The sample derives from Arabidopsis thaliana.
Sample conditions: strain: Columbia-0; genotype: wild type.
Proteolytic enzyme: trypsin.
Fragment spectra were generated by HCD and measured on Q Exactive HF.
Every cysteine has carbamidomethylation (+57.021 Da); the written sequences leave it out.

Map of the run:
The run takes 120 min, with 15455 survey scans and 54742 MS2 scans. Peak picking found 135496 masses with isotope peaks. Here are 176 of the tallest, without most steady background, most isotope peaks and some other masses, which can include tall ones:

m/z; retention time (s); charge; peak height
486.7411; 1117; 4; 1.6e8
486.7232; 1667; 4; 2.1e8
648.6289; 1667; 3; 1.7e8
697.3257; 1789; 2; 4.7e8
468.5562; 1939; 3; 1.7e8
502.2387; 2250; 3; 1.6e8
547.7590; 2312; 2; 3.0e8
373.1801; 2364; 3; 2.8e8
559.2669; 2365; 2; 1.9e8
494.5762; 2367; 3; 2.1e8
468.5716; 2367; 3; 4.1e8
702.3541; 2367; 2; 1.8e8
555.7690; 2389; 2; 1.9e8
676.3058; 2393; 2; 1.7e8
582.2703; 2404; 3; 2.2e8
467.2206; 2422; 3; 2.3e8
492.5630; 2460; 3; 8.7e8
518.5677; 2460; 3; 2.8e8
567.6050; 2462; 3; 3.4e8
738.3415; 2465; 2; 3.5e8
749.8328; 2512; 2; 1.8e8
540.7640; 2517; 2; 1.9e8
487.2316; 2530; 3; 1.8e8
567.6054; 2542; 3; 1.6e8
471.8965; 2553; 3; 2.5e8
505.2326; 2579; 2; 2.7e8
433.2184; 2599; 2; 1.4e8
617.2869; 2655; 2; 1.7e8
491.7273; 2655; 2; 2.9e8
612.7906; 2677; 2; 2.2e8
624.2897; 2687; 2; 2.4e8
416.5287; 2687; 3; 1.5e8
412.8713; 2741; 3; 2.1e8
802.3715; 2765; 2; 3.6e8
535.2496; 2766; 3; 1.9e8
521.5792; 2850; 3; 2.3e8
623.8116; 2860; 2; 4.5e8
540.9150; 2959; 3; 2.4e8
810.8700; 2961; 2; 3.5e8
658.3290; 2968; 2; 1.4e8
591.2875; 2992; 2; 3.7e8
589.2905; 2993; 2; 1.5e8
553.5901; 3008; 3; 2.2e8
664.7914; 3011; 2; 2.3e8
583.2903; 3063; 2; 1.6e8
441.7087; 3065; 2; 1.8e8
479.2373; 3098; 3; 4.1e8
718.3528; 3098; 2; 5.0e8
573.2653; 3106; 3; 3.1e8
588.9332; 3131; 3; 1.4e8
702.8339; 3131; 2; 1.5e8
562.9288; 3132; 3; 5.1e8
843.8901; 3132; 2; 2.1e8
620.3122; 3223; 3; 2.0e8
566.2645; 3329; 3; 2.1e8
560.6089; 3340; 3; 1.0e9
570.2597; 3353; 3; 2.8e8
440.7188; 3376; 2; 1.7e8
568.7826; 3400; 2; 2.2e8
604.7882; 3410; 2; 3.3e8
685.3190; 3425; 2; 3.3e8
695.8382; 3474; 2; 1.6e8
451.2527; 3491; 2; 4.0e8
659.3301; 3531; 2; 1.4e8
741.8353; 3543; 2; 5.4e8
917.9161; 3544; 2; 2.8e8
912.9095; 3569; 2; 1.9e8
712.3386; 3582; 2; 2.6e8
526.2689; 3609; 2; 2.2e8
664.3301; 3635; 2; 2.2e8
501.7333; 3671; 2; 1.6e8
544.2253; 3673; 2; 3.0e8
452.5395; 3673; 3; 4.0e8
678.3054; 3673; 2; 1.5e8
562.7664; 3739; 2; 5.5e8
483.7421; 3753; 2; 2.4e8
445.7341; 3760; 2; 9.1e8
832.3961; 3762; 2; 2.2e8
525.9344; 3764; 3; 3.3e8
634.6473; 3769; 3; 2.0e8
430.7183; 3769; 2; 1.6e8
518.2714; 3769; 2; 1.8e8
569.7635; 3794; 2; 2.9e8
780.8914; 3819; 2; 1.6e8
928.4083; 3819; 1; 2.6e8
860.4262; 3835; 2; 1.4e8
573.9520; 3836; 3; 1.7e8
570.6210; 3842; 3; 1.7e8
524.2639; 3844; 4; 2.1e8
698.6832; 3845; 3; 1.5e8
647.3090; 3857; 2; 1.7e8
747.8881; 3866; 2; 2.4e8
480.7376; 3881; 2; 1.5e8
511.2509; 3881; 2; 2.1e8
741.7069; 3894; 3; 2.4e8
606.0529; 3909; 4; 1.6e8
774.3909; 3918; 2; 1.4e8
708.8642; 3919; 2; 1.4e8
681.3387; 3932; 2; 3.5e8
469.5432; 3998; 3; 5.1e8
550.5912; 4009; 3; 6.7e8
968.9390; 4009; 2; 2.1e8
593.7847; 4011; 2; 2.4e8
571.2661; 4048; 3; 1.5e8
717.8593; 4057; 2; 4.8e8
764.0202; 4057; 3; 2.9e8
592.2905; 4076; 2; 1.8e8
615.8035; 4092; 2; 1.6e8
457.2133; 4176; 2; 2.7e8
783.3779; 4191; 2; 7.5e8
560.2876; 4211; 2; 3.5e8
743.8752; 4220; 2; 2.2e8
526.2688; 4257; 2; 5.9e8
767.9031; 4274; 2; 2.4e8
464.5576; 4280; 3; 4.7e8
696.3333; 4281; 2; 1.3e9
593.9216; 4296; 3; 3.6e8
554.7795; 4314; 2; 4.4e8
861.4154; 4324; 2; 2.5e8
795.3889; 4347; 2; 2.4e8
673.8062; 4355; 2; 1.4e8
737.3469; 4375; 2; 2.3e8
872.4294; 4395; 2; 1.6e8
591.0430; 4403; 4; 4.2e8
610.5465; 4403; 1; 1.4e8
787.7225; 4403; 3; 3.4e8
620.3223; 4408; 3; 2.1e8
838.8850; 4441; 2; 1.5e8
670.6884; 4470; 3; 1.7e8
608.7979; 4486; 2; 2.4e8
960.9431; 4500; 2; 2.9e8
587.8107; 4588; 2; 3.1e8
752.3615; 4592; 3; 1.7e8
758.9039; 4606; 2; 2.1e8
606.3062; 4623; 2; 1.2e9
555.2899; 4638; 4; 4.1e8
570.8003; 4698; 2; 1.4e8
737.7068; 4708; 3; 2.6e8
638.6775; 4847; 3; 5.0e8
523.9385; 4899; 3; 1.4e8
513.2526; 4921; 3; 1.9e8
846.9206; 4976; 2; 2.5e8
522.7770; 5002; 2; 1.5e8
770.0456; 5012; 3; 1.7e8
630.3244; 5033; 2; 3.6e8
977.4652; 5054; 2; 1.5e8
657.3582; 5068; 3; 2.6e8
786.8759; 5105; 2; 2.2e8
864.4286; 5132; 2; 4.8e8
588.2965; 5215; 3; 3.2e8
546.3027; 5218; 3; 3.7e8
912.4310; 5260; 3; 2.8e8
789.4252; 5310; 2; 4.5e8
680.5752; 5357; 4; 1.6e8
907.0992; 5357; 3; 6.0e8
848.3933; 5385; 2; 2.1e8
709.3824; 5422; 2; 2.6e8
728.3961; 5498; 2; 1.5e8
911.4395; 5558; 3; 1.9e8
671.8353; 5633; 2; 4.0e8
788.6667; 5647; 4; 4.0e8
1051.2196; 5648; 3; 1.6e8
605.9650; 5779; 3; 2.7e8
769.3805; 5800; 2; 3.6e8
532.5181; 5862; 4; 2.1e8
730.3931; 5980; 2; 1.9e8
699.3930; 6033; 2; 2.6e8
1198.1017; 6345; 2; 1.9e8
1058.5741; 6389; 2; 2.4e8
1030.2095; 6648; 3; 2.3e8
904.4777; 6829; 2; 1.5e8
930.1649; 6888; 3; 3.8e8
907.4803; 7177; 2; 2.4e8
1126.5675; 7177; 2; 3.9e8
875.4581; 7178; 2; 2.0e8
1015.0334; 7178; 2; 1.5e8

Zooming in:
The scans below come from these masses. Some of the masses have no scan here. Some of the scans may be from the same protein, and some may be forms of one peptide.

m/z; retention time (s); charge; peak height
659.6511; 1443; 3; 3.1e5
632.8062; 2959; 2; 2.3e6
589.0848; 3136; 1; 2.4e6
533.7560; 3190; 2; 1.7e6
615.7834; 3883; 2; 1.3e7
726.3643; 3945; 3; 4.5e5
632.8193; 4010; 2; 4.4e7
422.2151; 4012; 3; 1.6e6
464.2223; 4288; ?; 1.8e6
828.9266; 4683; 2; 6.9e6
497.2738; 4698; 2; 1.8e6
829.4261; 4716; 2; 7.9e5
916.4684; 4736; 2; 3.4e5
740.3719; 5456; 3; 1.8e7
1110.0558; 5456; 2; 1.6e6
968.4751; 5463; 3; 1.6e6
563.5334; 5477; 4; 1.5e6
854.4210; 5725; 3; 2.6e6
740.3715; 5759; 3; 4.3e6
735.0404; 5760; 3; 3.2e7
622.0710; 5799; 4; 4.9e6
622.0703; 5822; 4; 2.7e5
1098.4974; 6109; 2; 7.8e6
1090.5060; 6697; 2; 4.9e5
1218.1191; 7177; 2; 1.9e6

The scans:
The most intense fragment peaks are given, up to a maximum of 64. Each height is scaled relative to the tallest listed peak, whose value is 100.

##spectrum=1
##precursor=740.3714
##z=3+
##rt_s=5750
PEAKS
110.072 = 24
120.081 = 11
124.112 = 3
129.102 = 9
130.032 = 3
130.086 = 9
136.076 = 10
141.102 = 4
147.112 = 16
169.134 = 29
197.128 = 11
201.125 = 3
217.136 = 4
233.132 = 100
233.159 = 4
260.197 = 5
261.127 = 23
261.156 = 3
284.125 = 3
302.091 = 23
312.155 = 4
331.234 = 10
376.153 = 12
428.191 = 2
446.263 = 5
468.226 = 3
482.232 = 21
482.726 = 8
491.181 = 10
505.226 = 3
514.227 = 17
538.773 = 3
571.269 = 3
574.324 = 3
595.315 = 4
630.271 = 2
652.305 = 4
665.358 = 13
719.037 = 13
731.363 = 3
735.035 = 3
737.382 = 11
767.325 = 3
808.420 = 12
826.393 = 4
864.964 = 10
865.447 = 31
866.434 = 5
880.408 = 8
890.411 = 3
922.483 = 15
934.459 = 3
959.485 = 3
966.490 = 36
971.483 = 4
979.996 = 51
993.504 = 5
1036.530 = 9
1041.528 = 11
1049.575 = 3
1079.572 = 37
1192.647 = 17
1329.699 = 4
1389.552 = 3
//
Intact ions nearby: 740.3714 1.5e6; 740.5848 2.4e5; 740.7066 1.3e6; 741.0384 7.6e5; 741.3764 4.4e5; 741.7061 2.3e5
Call: M[Oxidation]LDDLNTAHILTGAYQDALK
Probability correct: 99%
Next best: none found
Source protein: Cysteine--tRNA ligase 2, cytoplasmic (At5g38830, B3LFA4)
Matched peaks:
- imm H, 110.072
- y1-H2O, 129.102
- y1-NH3, 130.086
- imm Y, 136.076
- y1, 147.112
- b2-CH4SO, 197.128
- a2, 233.132
- y2, 260.197
- b2, 261.127
- b3-CH4SO, 312.155
- y3, 331.234
- b3, 376.153
- y4, 446.263
- b4, 491.181
- b9-H2O(2+), 505.226
- b9(2+), 514.227
- y5, 574.324
- y12(2+), 665.358
- precursor-CH4SO(3+), 719.037
- y6, 737.382
- y7, 808.420
- b8-CH4SO, 826.393
- y16(2+), 864.964
- y8, 865.447
- y17(2+), 922.483
- y9, 966.490
- y18-NH3(2+), 971.483
- y18(2+), 979.996
- y19(2+), 1036.530
- y10, 1079.572
- y11, 1192.647
- y12, 1329.699

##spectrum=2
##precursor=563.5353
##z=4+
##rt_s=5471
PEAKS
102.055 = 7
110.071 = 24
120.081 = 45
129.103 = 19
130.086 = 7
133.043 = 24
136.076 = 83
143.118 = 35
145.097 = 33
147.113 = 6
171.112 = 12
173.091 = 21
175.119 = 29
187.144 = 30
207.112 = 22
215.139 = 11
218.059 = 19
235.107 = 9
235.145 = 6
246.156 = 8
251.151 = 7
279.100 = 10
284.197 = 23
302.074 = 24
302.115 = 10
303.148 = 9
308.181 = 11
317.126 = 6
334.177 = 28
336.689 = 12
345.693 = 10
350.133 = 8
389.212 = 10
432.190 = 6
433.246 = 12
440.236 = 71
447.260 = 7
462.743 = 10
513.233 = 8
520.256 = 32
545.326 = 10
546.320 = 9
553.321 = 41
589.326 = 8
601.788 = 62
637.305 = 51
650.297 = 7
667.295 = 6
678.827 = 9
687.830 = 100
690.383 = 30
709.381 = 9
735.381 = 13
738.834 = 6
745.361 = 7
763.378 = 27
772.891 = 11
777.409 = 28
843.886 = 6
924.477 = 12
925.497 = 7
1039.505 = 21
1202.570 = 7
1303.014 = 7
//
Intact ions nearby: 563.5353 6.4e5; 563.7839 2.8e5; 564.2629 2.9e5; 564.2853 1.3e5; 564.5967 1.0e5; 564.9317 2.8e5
Call: IGLYVCGITAYDFSHIGHAR picked at isotope +1
Probability correct: 99%
Next best: none found
Source protein: Cysteine--tRNA ligase 2, cytoplasmic (At5g38830, B3LFA4)
Matched peaks:
- imm H, 110.071
- imm F, 120.081
- imm C(cam), 133.043
- imm Y, 136.076
- a2, 143.118
- int(TA-CO), 145.097
- b2, 171.112
- int(TA), 173.091
- y1, 175.119
- int(IT-CO), 187.144
- int(AY-CO), 207.112
- int(IT), 215.139
- int(CG), 218.059
- int(AY), 235.107
- y2, 246.156
- int(HI), 251.151
- int(YD), 279.100
- b3, 284.197
- int(VCG), 317.126
- int(GLY), 334.177
- y6(2+), 345.693
- int(AYD), 350.133
- y7(2+), 389.212
- int(CGIT), 432.190
- int(GLYV), 433.246
- y4, 440.236
- b4, 447.260
- y8(2+), 462.743
- y9(2+), 520.256
- y5, 553.321
- y10(2+), 601.788
- y11(2+), 637.305
- y12-H2O(2+), 678.827
- y12(2+), 687.830
- y6, 690.383
- a7, 735.381
- b7, 763.378
- y7, 777.409
- y15-H2O(2+), 843.886
- y8, 924.477
- y9, 1039.505
- y10, 1202.570

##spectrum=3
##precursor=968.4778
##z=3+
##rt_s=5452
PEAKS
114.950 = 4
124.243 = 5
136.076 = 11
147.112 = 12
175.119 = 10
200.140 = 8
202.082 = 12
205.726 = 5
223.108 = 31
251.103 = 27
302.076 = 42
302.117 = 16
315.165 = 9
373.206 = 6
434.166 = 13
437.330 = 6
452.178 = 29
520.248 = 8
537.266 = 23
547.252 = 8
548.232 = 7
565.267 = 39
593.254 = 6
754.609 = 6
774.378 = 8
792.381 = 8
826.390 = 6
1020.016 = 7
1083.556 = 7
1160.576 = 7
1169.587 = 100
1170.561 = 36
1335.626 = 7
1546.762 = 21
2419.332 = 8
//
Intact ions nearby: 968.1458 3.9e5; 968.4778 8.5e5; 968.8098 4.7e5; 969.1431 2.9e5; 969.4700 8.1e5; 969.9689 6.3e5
Call: SYSNIPTTSYELPDGQTLEIGADRFK picked at isotope +1
Probability correct: 60%
Next best: something else (confidence 40%)
Source protein: Actin-related protein 4 (ARP4, Q84M92), if the peptide is right
Matched peaks:
- imm Y, 136.076
- y1, 147.112
- int(SN), 202.082
- a2, 223.108
- b2, 251.103
- int(SNI), 315.165
- b4-H2O, 434.166
- b4, 452.178
- a5, 537.266
- b5-H2O, 547.252
- b5-NH3, 548.232
- b5, 565.267
- y18(2+), 1020.016
- y21-H2O(2+), 1160.576
- y21(2+), 1169.587
- y14, 1546.762

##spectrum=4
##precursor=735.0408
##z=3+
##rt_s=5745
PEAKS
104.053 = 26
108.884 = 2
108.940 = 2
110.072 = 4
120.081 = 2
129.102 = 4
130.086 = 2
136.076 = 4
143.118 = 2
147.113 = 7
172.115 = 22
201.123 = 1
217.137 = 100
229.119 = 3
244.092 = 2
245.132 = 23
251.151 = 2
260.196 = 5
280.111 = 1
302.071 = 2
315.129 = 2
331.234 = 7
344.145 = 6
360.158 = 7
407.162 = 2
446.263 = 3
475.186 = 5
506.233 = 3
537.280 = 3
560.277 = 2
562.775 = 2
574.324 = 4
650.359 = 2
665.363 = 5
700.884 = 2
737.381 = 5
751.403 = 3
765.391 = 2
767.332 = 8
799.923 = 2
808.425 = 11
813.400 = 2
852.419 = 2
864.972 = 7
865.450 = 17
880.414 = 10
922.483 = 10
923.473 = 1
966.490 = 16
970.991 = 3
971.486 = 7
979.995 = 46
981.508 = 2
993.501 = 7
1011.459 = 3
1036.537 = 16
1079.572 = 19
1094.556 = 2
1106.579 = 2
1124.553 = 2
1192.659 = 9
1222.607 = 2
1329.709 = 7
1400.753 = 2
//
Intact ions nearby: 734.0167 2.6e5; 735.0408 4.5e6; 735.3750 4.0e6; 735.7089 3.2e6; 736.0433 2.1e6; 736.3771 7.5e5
Against scan 1, the neutral mass is about 15.99 Da lighter. Shared peaks include scan 1's y10, y11, y12, y12(2+), y16(2+), y17(2+), y18(2+) and y19(2+). Moved by the same mass, divided by the ion's charge: scan 1's b2 to 245.132, b3 to 360.158, b4 to 475.186, b9(2+) to 506.233.
Call: MLDDLNTAHILTGAYQDALK
Probability correct: 99%
Next best: none found
Source protein: Cysteine--tRNA ligase 2, cytoplasmic (At5g38830, B3LFA4)
Matched peaks:
- imm M, 104.053
- imm H, 110.072
- y1-H2O, 129.102
- y1-NH3, 130.086
- imm Y, 136.076
- y1, 147.113
- int(LD-CO), 201.123
- a2, 217.137
- int(LD), 229.119
- int(QD), 244.092
- b2, 245.132
- int(HI), 251.151
- y2, 260.196
- int(QDA), 315.129
- y3, 331.234
- int(LDD), 344.145
- b3, 360.158
- y4, 446.263
- b4, 475.186
- b9(2+), 506.233
- b10(2+), 562.775
- y5, 574.324
- y12(2+), 665.363
- y13(2+), 700.884
- y6, 737.381
- y14(2+), 751.403
- y15-NH3(2+), 799.923
- y7, 808.425
- y16(2+), 864.972
- y8, 865.450
- y17(2+), 922.483
- y9, 966.490
- y18-H2O(2+), 970.991
- y18-NH3(2+), 971.486
- y18(2+), 979.995
- b9, 1011.459
- y19(2+), 1036.537
- y10, 1079.572
- b10, 1124.553
- y11, 1192.659
- y12, 1329.709
- y13, 1400.753

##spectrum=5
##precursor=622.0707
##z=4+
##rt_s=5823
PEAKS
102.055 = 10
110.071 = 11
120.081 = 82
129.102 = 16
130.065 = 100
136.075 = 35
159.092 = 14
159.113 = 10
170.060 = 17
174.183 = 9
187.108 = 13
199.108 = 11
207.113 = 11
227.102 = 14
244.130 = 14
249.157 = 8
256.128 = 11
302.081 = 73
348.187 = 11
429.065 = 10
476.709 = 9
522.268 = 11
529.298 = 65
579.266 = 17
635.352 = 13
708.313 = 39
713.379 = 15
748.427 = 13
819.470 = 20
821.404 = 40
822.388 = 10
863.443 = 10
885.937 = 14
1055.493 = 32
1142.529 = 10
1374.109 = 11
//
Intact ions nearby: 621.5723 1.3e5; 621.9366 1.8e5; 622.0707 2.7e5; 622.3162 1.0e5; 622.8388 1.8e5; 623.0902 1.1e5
Call: KDTALPSPEWSSDHIALLAEFR picked at isotope +2
Probability correct: 90%
Next best: none found
Source protein: Carbon catabolite repressor protein 4 homolog 1 (CCR4-1, Q8W0Z9)
Matched peaks:
- imm E, 102.055
- imm H, 110.071
- imm F, 120.081
- imm W, 159.092
- b2-NH3, 227.102
- b2, 244.130
- b7-H2O(2+), 348.187
- y4, 522.268
- b5, 529.298
- y5, 635.352
- b7, 713.379
- y6, 748.427
- y7, 819.470
- y15(2+), 885.937

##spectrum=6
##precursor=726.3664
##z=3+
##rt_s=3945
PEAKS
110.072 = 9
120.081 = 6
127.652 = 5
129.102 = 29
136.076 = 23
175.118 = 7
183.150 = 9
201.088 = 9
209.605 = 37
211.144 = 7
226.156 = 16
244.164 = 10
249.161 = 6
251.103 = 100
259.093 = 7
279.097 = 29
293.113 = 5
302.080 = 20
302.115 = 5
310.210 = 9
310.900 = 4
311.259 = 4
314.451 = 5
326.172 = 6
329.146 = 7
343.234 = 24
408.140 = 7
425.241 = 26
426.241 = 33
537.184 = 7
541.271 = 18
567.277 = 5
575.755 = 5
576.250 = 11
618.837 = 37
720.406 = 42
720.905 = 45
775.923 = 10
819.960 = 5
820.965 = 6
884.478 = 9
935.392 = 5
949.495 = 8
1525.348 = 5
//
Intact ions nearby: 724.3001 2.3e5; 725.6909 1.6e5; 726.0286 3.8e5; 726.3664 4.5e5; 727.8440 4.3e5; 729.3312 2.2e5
Call: DYEEAQPEVQRPGLGYPKV picked at isotope +2
Probability correct: 90%
Next best: none found
Source protein: Uncharacterized protein (At5g04000, F4KI39)
Matched peaks:
- imm Y, 136.076
- a2, 251.103
- b2, 279.097
- int(PEV), 326.172
- int(EAQ), 329.146
- y3, 343.234
- b3, 408.140
- b4, 537.184
- y13(2+), 720.406
- y13(2+) 13C, 720.905
- y14-NH3(2+), 775.923
- y15(2+), 819.960
- y16(2+), 884.478

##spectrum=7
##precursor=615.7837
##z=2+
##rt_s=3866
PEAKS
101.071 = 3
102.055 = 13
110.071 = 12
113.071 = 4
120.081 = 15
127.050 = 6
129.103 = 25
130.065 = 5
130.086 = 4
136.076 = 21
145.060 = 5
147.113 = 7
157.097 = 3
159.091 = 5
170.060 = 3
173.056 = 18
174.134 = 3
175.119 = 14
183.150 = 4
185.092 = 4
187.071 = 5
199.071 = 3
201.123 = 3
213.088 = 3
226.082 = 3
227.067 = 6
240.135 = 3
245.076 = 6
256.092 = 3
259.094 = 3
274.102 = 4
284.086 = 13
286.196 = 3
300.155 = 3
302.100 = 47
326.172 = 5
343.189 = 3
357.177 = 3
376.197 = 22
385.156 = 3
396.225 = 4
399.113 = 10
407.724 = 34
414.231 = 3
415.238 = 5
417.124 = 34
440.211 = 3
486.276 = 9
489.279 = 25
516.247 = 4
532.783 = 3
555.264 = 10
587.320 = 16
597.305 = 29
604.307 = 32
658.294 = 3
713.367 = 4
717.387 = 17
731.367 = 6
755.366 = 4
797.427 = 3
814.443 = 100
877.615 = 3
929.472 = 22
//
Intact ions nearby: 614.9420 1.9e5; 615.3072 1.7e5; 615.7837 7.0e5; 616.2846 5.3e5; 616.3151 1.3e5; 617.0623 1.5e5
Call: N[Deamidated]GEDPLDLSNR
Probability correct: 99%
Next best: none found
Source protein: Cysteine--tRNA ligase 2, cytoplasmic (At5g38830, B3LFA4)
Matched peaks:
- imm E, 102.055
- a2, 145.060
- b2, 173.056
- y1, 175.119
- int(DP-CO), 185.092
- int(GE), 187.071
- int(LS), 201.123
- int(DP), 213.088
- int(ED-H2O), 227.067
- int(ED), 245.076
- a3, 274.102
- b3-H2O, 284.086
- b3, 302.100
- int(DPL), 326.172
- y3, 376.197
- b4-H2O, 399.113
- y7(2+), 407.724
- b4, 417.124
- y4, 489.279
- y5, 604.307
- y6, 717.387
- y7-NH3, 797.427
- y7, 814.443
- y8, 929.472

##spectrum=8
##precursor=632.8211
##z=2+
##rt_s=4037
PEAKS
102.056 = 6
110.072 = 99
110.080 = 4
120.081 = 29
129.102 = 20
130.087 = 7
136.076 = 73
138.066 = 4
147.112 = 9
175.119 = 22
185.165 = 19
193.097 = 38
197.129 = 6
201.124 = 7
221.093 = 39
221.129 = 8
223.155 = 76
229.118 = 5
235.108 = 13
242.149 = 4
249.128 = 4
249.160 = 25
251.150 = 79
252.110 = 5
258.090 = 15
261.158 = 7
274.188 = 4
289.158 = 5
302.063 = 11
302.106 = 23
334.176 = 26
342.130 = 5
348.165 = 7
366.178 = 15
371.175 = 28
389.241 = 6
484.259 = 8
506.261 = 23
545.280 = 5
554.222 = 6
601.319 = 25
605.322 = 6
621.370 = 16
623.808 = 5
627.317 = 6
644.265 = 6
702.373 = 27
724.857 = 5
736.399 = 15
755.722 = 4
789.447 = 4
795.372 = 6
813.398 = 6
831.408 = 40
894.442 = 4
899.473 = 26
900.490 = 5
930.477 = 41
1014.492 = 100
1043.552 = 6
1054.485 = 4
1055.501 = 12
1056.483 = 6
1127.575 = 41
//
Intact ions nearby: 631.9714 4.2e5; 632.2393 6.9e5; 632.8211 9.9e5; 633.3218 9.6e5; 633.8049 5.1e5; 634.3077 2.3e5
Call: HLDYDVTFVR
Probability correct: 99%
Next best: none found
Source protein: Cysteine--tRNA ligase 2, cytoplasmic (At5g38830, B3LFA4)
Matched peaks:
- imm H, 110.072
- imm F, 120.081
- imm Y, 136.076
- y1, 175.119
- int(VT), 201.124
- a2, 223.155
- int(LD), 229.118
- b2, 251.150
- y2, 274.188
- b3-H2O, 348.165
- b3, 366.178
- y5, 621.370
- b5, 644.265
- y6, 736.399
- y7, 899.473
- y8, 1014.492
- y9, 1127.575
Likely also present: GYIVETPDELK, charge 2, m/z 632.33; its peaks: y1 147.112, b2 221.093, b3 334.176, y3 389.241, y5 601.319, y6 702.373, y7 831.408, y8 930.477

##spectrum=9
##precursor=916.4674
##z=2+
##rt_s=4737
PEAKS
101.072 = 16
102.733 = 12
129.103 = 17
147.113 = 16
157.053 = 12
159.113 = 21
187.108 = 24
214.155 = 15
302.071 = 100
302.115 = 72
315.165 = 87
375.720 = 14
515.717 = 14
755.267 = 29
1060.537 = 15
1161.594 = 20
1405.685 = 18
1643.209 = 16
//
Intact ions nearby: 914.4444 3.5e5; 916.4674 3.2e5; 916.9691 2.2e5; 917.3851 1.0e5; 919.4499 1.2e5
Call: SVQINETTDLNELVEK
Probability correct: 90%
Next best: none found
Source protein: ATP-citrate synthase alpha chain protein 1 (ACLA-1, Q9SGY2)
Matched peaks:
- imm Q, 101.072
- y1-H2O, 129.103
- y1, 147.113
- a2, 159.113
- b2, 187.108
- b3, 315.165
- y9, 1060.537
- y10, 1161.594

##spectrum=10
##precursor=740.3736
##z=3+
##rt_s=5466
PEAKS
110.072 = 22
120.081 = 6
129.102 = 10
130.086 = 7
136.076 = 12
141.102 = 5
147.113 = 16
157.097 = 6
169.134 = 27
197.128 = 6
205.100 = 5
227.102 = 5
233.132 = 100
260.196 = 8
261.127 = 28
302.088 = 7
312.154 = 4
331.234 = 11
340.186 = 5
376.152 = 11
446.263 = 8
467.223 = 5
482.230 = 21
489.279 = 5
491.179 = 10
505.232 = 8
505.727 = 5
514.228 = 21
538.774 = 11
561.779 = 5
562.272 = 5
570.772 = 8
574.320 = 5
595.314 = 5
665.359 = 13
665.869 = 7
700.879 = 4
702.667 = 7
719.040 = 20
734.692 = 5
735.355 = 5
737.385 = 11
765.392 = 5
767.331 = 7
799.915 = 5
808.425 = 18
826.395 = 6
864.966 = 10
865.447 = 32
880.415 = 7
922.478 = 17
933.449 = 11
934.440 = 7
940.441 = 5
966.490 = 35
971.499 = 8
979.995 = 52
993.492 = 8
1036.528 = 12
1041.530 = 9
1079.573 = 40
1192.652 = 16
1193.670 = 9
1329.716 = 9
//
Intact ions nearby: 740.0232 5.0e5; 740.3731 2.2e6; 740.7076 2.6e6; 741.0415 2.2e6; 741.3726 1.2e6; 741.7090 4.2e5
The same precursor as scan 1, but 5 min earlier. Recurring here: scan 1's y10, y11, y12, y12(2+), y16(2+), y17(2+), y18(2+) and y19(2+).
Call: M[Oxidation]LDDLNTAHILTGAYQDALK
Probability correct: 99%
Next best: none found
Source protein: Cysteine--tRNA ligase 2, cytoplasmic (At5g38830, B3LFA4)
Matched peaks:
- imm H, 110.072
- y1-H2O, 129.102
- y1-NH3, 130.086
- imm Y, 136.076
- y1, 147.113
- b2-CH4SO, 197.128
- a2, 233.132
- y2, 260.196
- b2, 261.127
- b3-CH4SO, 312.154
- y3, 331.234
- b3, 376.152
- y4, 446.263
- b4, 491.179
- b9(2+), 514.228
- b10(2+), 570.772
- y5, 574.320
- y12(2+), 665.359
- y13(2+), 700.879
- precursor-CH4SO(3+), 719.040
- precursor-NH3(3+), 734.692
- y6, 737.385
- y15-NH3(2+), 799.915
- y7, 808.425
- b8-CH4SO, 826.395
- y16(2+), 864.966
- y8, 865.447
- y17(2+), 922.478
- y9, 966.490
- y18(2+), 979.995
- y19(2+), 1036.528
- y10, 1079.573
- y11, 1192.652
- y12, 1329.716

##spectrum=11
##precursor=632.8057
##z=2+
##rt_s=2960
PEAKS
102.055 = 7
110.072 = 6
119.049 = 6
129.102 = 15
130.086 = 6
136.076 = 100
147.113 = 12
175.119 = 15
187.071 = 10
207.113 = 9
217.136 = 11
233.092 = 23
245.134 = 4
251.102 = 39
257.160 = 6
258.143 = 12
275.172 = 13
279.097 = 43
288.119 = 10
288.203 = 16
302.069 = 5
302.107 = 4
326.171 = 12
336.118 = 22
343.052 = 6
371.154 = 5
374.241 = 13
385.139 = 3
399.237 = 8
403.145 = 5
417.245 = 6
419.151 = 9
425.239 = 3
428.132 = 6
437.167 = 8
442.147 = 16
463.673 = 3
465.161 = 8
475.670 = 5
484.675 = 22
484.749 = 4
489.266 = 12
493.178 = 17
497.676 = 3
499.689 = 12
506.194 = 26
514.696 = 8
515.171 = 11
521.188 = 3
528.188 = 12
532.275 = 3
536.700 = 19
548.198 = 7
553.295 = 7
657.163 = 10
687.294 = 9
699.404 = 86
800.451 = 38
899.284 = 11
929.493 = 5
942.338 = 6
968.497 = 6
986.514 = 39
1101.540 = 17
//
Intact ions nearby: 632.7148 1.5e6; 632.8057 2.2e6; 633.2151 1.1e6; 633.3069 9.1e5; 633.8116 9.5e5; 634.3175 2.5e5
Call: YDGETPLDVQK
Probability correct: 99%
Next best: none found
Source protein: DNA (cytosine-5)-methyltransferase DRM1 (DRM1, Q9LXE5)
Matched peaks:
- imm E, 102.055
- y1-H2O, 129.102
- y1-NH3, 130.086
- imm Y, 136.076
- y1, 147.113
- int(GE), 187.071
- a2, 251.102
- y2-H2O, 257.160
- y2-NH3, 258.143
- y2, 275.172
- b2, 279.097
- int(GET), 288.119
- int(PLD), 326.171
- b3, 336.118
- y3, 374.241
- int(DGET), 403.145
- int(PLDV), 425.239
- a4, 437.167
- b4, 465.161
- y4, 489.266
- b5-H2O, 548.198
- int(PLDVQ), 553.295
- y6, 699.404
- y7, 800.451
- y8, 929.493
- y9-H2O, 968.497
- y9, 986.514
- y10, 1101.540

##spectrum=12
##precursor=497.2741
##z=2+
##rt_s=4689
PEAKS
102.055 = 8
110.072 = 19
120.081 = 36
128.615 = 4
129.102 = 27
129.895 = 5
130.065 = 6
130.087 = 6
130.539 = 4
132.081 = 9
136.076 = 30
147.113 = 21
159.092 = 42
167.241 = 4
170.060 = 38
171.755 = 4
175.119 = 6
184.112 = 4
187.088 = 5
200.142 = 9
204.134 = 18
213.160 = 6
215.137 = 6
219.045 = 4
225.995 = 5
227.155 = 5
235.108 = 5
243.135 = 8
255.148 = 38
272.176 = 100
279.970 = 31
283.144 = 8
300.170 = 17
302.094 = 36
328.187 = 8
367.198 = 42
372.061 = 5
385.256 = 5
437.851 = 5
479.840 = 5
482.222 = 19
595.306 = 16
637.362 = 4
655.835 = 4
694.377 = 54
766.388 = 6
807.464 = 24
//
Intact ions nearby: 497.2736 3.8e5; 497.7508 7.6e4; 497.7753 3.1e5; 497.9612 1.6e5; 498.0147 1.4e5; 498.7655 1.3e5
Call: WIVIDYGK
Probability correct: 99%
Next best: none found
Source protein: Protein Iojap-related, mitochondrial (At1g67620, Q9CAF9)
Matched peaks:
- y1-H2O, 129.102
- y1-NH3, 130.087
- imm Y, 136.076
- y1, 147.113
- imm W, 159.092
- y2, 204.134
- int(IV), 213.160
- a2, 272.176
- b2, 300.170
- int(VID), 328.187
- y3, 367.198
- y4, 482.222
- y5, 595.306
- y6, 694.377
- y7, 807.464

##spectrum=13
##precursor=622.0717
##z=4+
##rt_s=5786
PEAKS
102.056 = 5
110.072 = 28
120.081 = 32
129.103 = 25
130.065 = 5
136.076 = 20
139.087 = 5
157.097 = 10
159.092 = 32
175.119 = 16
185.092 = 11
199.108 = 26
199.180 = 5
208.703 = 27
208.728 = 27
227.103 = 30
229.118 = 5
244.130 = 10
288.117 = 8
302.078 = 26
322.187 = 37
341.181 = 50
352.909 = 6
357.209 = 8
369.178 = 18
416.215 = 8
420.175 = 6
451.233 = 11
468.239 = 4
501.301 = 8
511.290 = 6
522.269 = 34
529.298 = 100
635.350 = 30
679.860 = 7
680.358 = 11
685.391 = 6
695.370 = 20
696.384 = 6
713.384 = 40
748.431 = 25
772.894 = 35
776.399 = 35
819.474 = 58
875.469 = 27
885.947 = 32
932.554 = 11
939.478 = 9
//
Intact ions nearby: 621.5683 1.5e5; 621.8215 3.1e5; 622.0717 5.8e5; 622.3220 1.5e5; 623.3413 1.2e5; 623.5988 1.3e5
Call: KDTALPSPEWSSDHIALLAEFR picked at isotope +2
Probability correct: 99%
Next best: none found
Source protein: Carbon catabolite repressor protein 4 homolog 1 (CCR4-1, Q8W0Z9)
Matched peaks:
- imm E, 102.056
- imm H, 110.072
- imm F, 120.081
- int(PS-CO), 157.097
- imm W, 159.092
- y1, 175.119
- int(PS), 185.092
- b2-NH3, 227.103
- b2, 244.130
- int(DTA), 288.117
- y2, 322.187
- y9(3+), 357.209
- b4, 416.215
- y3, 451.233
- a5, 501.301
- b5-H2O, 511.290
- y4, 522.269
- b5, 529.298
- y5, 635.350
- y12(2+), 679.860
- y12(2+) 13C, 680.358
- a7, 685.391
- b7-H2O, 695.370
- b7, 713.384
- y6, 748.431
- y13(2+), 772.894
- y7, 819.474
- y15(2+), 885.947
- y8, 932.554
- b9, 939.478

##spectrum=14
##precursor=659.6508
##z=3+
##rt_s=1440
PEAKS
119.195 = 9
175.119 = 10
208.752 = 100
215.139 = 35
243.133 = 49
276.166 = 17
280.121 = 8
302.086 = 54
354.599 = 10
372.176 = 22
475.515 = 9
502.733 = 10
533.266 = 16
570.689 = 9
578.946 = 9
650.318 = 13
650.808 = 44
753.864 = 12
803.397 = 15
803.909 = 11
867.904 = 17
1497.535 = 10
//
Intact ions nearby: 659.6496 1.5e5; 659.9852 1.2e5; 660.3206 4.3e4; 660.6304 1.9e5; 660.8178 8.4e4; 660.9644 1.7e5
Call: LEEVSEKKENEEAGETR
Probability correct: 90%
Next best: none found
Source protein: MATH domain and coiled-coil domain-containing protein At3g58270 (At3g58270, Q9M2I9)
Matched peaks:
- y1, 175.119
- a2, 215.139
- b2, 243.133
- y2, 276.166
- b3, 372.176
- y5, 533.266
- y13(2+), 753.864
- y14(2+), 803.397
- y15(2+), 867.904

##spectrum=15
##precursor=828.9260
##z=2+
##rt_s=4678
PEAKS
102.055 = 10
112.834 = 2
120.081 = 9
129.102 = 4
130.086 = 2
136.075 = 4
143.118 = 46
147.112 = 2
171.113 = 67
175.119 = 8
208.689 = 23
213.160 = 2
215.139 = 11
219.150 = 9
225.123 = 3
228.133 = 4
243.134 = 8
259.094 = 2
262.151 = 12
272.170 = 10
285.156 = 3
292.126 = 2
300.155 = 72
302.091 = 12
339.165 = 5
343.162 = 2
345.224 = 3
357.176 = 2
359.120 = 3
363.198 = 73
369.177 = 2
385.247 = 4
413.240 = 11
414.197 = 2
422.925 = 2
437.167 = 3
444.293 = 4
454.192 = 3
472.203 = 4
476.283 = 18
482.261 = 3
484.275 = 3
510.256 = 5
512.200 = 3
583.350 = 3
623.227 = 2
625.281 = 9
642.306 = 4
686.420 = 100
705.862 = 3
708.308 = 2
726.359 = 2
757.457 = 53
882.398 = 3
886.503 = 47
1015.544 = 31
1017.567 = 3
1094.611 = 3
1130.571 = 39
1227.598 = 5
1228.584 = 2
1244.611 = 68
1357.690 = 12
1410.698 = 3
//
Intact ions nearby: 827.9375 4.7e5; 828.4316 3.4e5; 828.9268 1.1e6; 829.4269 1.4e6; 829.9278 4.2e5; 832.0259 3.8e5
Call: GLELNDEEAPLITSR
Probability correct: 99%
Next best: none found
Source protein: Probable sugar phosphate/phosphate translocator At1g48230 (At1g48230, Q9LNH5)
Matched peaks:
- imm E, 102.055
- a2, 143.118
- b2, 171.113
- y1, 175.119
- int(IT), 215.139
- int(LE-H2O), 225.123
- int(LN), 228.133
- int(LE), 243.134
- int(EE), 259.094
- y2, 262.151
- b3, 300.155
- int(ELN-H2O), 339.165
- int(LND), 343.162
- int(ELN), 357.176
- int(NDE), 359.120
- y3, 363.198
- a4, 385.247
- b4, 413.240
- int(ELND), 472.203
- y4, 476.283
- b5-NH3, 510.256
- b6-NH3, 625.281
- b6, 642.306
- y6, 686.420
- y7, 757.457
- y8, 886.503
- y9, 1015.544
- y10, 1130.571
- y11, 1244.611
- y12, 1357.690

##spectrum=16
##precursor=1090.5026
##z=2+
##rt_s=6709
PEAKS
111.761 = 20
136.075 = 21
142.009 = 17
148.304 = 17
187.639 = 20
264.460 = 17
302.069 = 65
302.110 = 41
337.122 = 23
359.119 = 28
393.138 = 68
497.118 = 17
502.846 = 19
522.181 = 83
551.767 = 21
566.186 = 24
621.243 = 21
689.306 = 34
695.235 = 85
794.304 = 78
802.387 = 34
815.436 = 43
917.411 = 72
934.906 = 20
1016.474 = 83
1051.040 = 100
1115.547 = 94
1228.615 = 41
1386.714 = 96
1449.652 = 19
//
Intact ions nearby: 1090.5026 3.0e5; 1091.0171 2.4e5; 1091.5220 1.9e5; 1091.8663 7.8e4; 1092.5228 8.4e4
Call: [Acetyl]-MYGGDEVSAIVVDLGSHTCK
Probability correct: 99%
Next best: none found
Source protein: Actin-related protein 4 (ARP4, Q84M92) (or a close relative)
Matched peaks:
- imm Y, 136.075
- b2, 337.122
- int(GGDE), 359.119
- int(YGGD), 393.138
- b5, 566.186
- y6, 689.306
- b6, 695.235
- b7, 794.304
- y7, 802.387
- y8, 917.411
- y9, 1016.474
- y10, 1115.547
- y11, 1228.615
- y13, 1386.714

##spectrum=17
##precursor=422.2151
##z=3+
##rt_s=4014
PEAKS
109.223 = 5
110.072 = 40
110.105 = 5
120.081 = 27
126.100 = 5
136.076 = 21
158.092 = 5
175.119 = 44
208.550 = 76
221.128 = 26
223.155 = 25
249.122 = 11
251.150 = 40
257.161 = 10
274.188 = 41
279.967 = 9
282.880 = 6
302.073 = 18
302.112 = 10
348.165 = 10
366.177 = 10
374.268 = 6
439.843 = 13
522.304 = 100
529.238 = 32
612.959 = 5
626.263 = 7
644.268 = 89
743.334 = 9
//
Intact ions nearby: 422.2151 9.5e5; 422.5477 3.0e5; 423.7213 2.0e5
The same neutral mass as scan 8, in a different charge state and at about the same time. Recurring here: scan 8's b2, b3, b5, y1 and y2.
Call: HLDYDVTFVR
Probability correct: 99%
Next best: none found
Source protein: Cysteine--tRNA ligase 2, cytoplasmic (At5g38830, B3LFA4)
Matched peaks:
- imm H, 110.072
- imm F, 120.081
- imm Y, 136.076
- y1-NH3, 158.092
- y1, 175.119
- int(TF-CO), 221.128
- a2, 223.155
- int(TF), 249.122
- b2, 251.150
- y2-NH3, 257.161
- y2, 274.188
- b3-H2O, 348.165
- b3, 366.177
- y4, 522.304
- b4, 529.238
- b5, 644.268
- b6, 743.334

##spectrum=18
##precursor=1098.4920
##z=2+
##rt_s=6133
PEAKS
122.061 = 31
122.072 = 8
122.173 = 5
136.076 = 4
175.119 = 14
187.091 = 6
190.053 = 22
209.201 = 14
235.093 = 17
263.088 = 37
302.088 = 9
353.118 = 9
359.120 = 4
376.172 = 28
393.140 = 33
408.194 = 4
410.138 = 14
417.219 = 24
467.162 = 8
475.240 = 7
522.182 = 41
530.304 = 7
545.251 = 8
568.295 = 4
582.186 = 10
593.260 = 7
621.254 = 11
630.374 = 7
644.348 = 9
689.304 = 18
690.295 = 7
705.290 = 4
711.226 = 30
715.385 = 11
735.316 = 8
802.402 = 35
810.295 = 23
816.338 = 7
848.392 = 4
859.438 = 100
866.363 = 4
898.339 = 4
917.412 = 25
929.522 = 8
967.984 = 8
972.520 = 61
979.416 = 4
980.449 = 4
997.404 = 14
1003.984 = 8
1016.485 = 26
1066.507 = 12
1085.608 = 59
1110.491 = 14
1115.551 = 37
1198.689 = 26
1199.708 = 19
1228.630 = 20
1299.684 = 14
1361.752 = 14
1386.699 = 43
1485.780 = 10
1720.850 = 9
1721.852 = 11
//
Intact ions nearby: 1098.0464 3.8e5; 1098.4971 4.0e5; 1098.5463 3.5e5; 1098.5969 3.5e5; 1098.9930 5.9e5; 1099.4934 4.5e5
Compared with scan 16, the neutral mass is about 15.98 Da heavier. Shared peaks include that scan's y6, y7, y8, y9, y10, y11 and y13. Shifted by that mass: that scan's b6 to 711.226, b7 to 810.295.
Call: [Acetyl]-M[Oxidation]YGGDEVSAIVVDLGSHTCK
Probability correct: 90%
Next best: none found
Source protein: Actin-related protein 4 (ARP4, Q84M92) (or a close relative)
Matched peaks:
- imm Y, 136.076
- b1, 190.053
- b2, 353.118
- int(GGDE), 359.120
- int(YGGD), 393.140
- y3, 408.194
- b3, 410.138
- b4, 467.162
- y4, 545.251
- b5, 582.186
- y6, 689.304
- b6, 711.226
- y7, 802.402
- b7, 810.295
- y8, 917.412
- y19(2+), 1003.984
- y9, 1016.485
- precursor-CH4SO(2+), 1066.507
- y10, 1115.551
- y11, 1228.630
- y12, 1299.684
- y13, 1386.699
- y14, 1485.780
Likely also present: MMIVDDEYIIIGSANINQR, charge 2, m/z 1098.05; its peaks: y1 175.119, b2 263.088, b3 376.172, y3 417.219, b4 475.240, y4 530.304, y5 644.348, y6 715.385, y8 859.438, y9 972.520, b8 997.404, y10 1085.608, b9 1110.491, y11 1198.689, y12 1361.752, y15 1720.850

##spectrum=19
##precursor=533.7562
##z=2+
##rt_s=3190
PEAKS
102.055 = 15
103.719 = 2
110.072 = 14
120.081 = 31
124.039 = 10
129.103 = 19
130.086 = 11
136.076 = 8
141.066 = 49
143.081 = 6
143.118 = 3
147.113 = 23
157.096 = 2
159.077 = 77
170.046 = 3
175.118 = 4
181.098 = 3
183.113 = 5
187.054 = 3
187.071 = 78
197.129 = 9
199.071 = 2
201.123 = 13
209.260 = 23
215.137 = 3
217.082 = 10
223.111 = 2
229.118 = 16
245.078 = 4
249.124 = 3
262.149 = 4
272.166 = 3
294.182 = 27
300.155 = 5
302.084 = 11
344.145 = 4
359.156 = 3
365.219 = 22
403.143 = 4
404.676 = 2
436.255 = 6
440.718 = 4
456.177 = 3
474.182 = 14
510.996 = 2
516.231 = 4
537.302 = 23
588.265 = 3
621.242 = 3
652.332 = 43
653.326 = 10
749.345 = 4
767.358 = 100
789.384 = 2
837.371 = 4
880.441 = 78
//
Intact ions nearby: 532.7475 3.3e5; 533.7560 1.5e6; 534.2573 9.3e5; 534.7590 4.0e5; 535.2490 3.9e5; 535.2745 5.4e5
Call: GELDDTAAFK
Probability correct: 99%
Next best: none found
Source protein: ATP-citrate synthase alpha chain protein 1 (ACLA-1, Q9SGY2) (or a close relative)
Matched peaks:
- imm E, 102.055
- imm F, 120.081
- y1-H2O, 129.103
- y1-NH3, 130.086
- int(AA), 143.081
- y1, 147.113
- a2, 159.077
- b2, 187.071
- int(DT-H2O), 199.071
- int(LD-CO), 201.123
- int(DT), 217.082
- int(LD), 229.118
- y2, 294.182
- b3, 300.155
- int(LDD), 344.145
- int(DTAA), 359.156
- y3, 365.219
- int(DDTA), 403.143
- y4, 436.255
- y8(2+), 440.718
- y5, 537.302
- y6, 652.332
- y7-H2O, 749.345
- y7, 767.358
- y8, 880.441

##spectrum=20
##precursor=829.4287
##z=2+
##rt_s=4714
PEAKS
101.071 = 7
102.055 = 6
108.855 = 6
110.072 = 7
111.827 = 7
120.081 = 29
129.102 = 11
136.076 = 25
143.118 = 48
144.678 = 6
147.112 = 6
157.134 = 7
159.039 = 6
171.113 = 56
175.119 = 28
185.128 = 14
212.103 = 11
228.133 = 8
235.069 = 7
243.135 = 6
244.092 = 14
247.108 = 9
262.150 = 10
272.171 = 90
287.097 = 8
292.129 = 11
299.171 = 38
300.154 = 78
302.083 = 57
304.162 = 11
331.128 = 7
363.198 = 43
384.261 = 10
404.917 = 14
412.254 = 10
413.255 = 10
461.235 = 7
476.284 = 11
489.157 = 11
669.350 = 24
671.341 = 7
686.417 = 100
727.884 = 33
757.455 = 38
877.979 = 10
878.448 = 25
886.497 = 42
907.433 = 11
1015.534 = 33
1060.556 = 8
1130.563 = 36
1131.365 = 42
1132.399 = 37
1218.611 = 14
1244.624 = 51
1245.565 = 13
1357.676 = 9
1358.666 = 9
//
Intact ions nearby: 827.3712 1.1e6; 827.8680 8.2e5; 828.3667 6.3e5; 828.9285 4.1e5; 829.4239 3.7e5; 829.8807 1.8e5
Call: GLELNDEEAPLITSR picked at isotope +1
Probability correct: 99%
Next best: none found
Source protein: Probable sugar phosphate/phosphate translocator At1g48230 (At1g48230, Q9LNH5)
Matched peaks:
- imm E, 102.055
- a2, 143.118
- b2, 171.113
- y1, 175.119
- int(LN), 228.133
- int(LE), 243.135
- y2, 262.150
- b3, 300.154
- y3, 363.198
- y4, 476.284
- y6, 686.417
- y7, 757.455
- y8, 886.497
- y9, 1015.534
- y10, 1130.563

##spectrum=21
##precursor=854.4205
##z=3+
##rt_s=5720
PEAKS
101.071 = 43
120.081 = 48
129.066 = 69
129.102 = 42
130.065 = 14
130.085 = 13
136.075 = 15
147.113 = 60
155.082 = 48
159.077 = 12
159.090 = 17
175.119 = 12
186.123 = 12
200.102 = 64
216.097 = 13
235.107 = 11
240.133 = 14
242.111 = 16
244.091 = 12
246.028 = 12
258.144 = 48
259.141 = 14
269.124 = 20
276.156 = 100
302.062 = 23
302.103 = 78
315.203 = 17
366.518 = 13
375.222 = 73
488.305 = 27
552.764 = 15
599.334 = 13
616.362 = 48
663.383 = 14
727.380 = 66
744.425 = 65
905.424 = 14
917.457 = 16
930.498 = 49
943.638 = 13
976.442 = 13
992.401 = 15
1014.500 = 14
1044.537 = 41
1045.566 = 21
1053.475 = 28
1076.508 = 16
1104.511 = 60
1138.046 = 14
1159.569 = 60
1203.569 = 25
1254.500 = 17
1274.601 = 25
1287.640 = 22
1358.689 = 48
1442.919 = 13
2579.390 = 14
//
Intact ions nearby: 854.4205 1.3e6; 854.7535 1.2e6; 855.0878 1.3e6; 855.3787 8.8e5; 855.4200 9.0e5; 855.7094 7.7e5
Call: AGASGFTFHVEVAQDNWQQLVEK
Probability correct: 99%
Next best: none found
Source protein: Ribulose-phosphate 3-epimerase (F28J7.18, Q9SGI6)
Matched peaks:
- a2, 101.071
- imm F, 120.081
- b2, 129.066
- y1-H2O, 129.102
- y1-NH3, 130.085
- y1, 147.113
- int(AS), 159.077
- imm W, 159.090
- b3, 200.102
- int(GAS), 216.097
- int(QD), 244.091
- y2-H2O, 258.144
- b4-H2O, 269.124
- y2, 276.156
- y3, 375.222
- y4, 488.305
- b11(2+), 552.764
- y5-NH3, 599.334
- y5, 616.362
- y6, 744.425
- y7, 930.498
- y8, 1044.537
- a11, 1076.508
- b11, 1104.511
- y19(2+), 1138.046
- y9, 1159.569
- b12, 1203.569
- b13, 1274.601
- y10, 1287.640
- y11, 1358.689

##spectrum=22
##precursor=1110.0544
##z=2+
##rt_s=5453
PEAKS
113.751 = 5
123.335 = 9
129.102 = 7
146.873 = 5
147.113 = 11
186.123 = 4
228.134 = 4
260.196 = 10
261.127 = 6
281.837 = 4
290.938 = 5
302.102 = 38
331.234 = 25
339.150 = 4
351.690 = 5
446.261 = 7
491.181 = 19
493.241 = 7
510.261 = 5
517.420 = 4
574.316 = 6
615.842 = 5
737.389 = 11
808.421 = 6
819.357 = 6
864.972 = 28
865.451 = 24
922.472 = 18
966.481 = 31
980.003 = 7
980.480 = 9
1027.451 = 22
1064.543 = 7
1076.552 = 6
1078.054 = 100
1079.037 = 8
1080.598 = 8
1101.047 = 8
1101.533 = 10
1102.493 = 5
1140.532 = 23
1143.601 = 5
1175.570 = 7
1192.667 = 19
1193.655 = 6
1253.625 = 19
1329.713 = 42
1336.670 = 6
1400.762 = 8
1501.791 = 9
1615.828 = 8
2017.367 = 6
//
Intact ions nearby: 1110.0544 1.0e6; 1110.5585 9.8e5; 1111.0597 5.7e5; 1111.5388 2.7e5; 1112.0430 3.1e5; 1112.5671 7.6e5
Same neutral mass as scan 1, at another charge, but 5 min earlier. The peaks in common include scan 1's y7, y8, y9, y11, y12, y16(2+), y17(2+) and y18(2+).
Call: M[Oxidation]LDDLNTAHILTGAYQDALK
Probability correct: 99%
Next best: none found
Source protein: Cysteine--tRNA ligase 2, cytoplasmic (At5g38830, B3LFA4)
Matched peaks:
- y1-H2O, 129.102
- y1, 147.113
- int(LN), 228.134
- y2, 260.196
- b2, 261.127
- y3, 331.234
- y4, 446.261
- b4, 491.181
- y5, 574.316
- y6, 737.389
- y7, 808.421
- b7, 819.357
- y16(2+), 864.972
- y8, 865.451
- y17(2+), 922.472
- y9, 966.481
- y18(2+), 980.003
- b9, 1027.451
- precursor-CH4SO(2+), 1078.054
- precursor-H2O(2+), 1101.047
- precursor-NH3(2+), 1101.533
- b10, 1140.532
- y11, 1192.667
- b11, 1253.625
- y12, 1329.713
- b12-H2O, 1336.670
- y13, 1400.762
- y14, 1501.791
- y15, 1615.828

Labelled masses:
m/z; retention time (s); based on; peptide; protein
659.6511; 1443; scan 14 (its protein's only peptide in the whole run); LEEVSEKKENEEAGETR; At3g58270 (rests on one peptide)
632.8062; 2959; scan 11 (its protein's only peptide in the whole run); YDGETPLDVQK; DRM1 (rests on one peptide)
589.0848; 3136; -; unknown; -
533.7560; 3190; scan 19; GELDDTAAFK; ACLA-1 (or a close relative)
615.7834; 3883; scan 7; N[Deamidated]GEDPLDLSNR; At5g38830
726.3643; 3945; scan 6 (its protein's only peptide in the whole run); DYEEAQPEVQRPGLGYPKV picked at isotope +2; Uncharacterized protein (F4KI39) (rests on one peptide)
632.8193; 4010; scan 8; HLDYDVTFVR; At5g38830
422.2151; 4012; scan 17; HLDYDVTFVR; At5g38830
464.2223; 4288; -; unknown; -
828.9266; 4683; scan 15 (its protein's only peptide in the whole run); GLELNDEEAPLITSR; At1g48230 (rests on one peptide)
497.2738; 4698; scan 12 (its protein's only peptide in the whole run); WIVIDYGK; At1g67620 (rests on one peptide)
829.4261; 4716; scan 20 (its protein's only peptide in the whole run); GLELNDEEAPLITSR picked at isotope +1; At1g48230 (rests on one peptide)
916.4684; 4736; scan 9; SVQINETTDLNELVEK; ACLA-1
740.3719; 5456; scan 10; M[Oxidation]LDDLNTAHILTGAYQDALK; At5g38830
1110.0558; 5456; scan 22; M[Oxidation]LDDLNTAHILTGAYQDALK; At5g38830
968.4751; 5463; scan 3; SYSNIPTTSYELPDGQTLEIGADRFK picked at isotope +1 (uncertain); ARP4, if the peptide is right
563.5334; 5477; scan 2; IGLYVCGITAYDFSHIGHAR picked at isotope +1; At5g38830
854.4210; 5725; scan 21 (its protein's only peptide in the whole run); AGASGFTFHVEVAQDNWQQLVEK; F28J7.18 (rests on one peptide)
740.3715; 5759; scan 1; M[Oxidation]LDDLNTAHILTGAYQDALK; At5g38830
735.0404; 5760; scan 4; MLDDLNTAHILTGAYQDALK; At5g38830
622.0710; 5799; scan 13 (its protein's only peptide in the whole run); KDTALPSPEWSSDHIALLAEFR picked at isotope +2; CCR4-1 (rests on one peptide)
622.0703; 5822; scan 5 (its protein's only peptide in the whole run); KDTALPSPEWSSDHIALLAEFR picked at isotope +2; CCR4-1 (rests on one peptide)
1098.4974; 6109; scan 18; [Acetyl]-M[Oxidation]YGGDEVSAIVVDLGSHTCK; ARP4 (or a close relative)
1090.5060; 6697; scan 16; [Acetyl]-MYGGDEVSAIVVDLGSHTCK; ARP4 (or a close relative)
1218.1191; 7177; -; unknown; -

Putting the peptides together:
- Scans 1, 2, 4, 7, 8, 10, 17 and 22: 4 peptides of Cysteine--tRNA ligase 2, cytoplasmic (At5g38830, B3LFA4). These scans cover residues 29-48, 62-71, 87-97 and 370-389 of its 511 residues.
- Scans 9 and 19: 2 peptides of ATP-citrate synthase alpha chain protein 1 (ACLA-1, Q9SGY2). These scans cover residues 31-46 and 216-225 of its 423 residues. 1 of the peptides could also come from a close relative.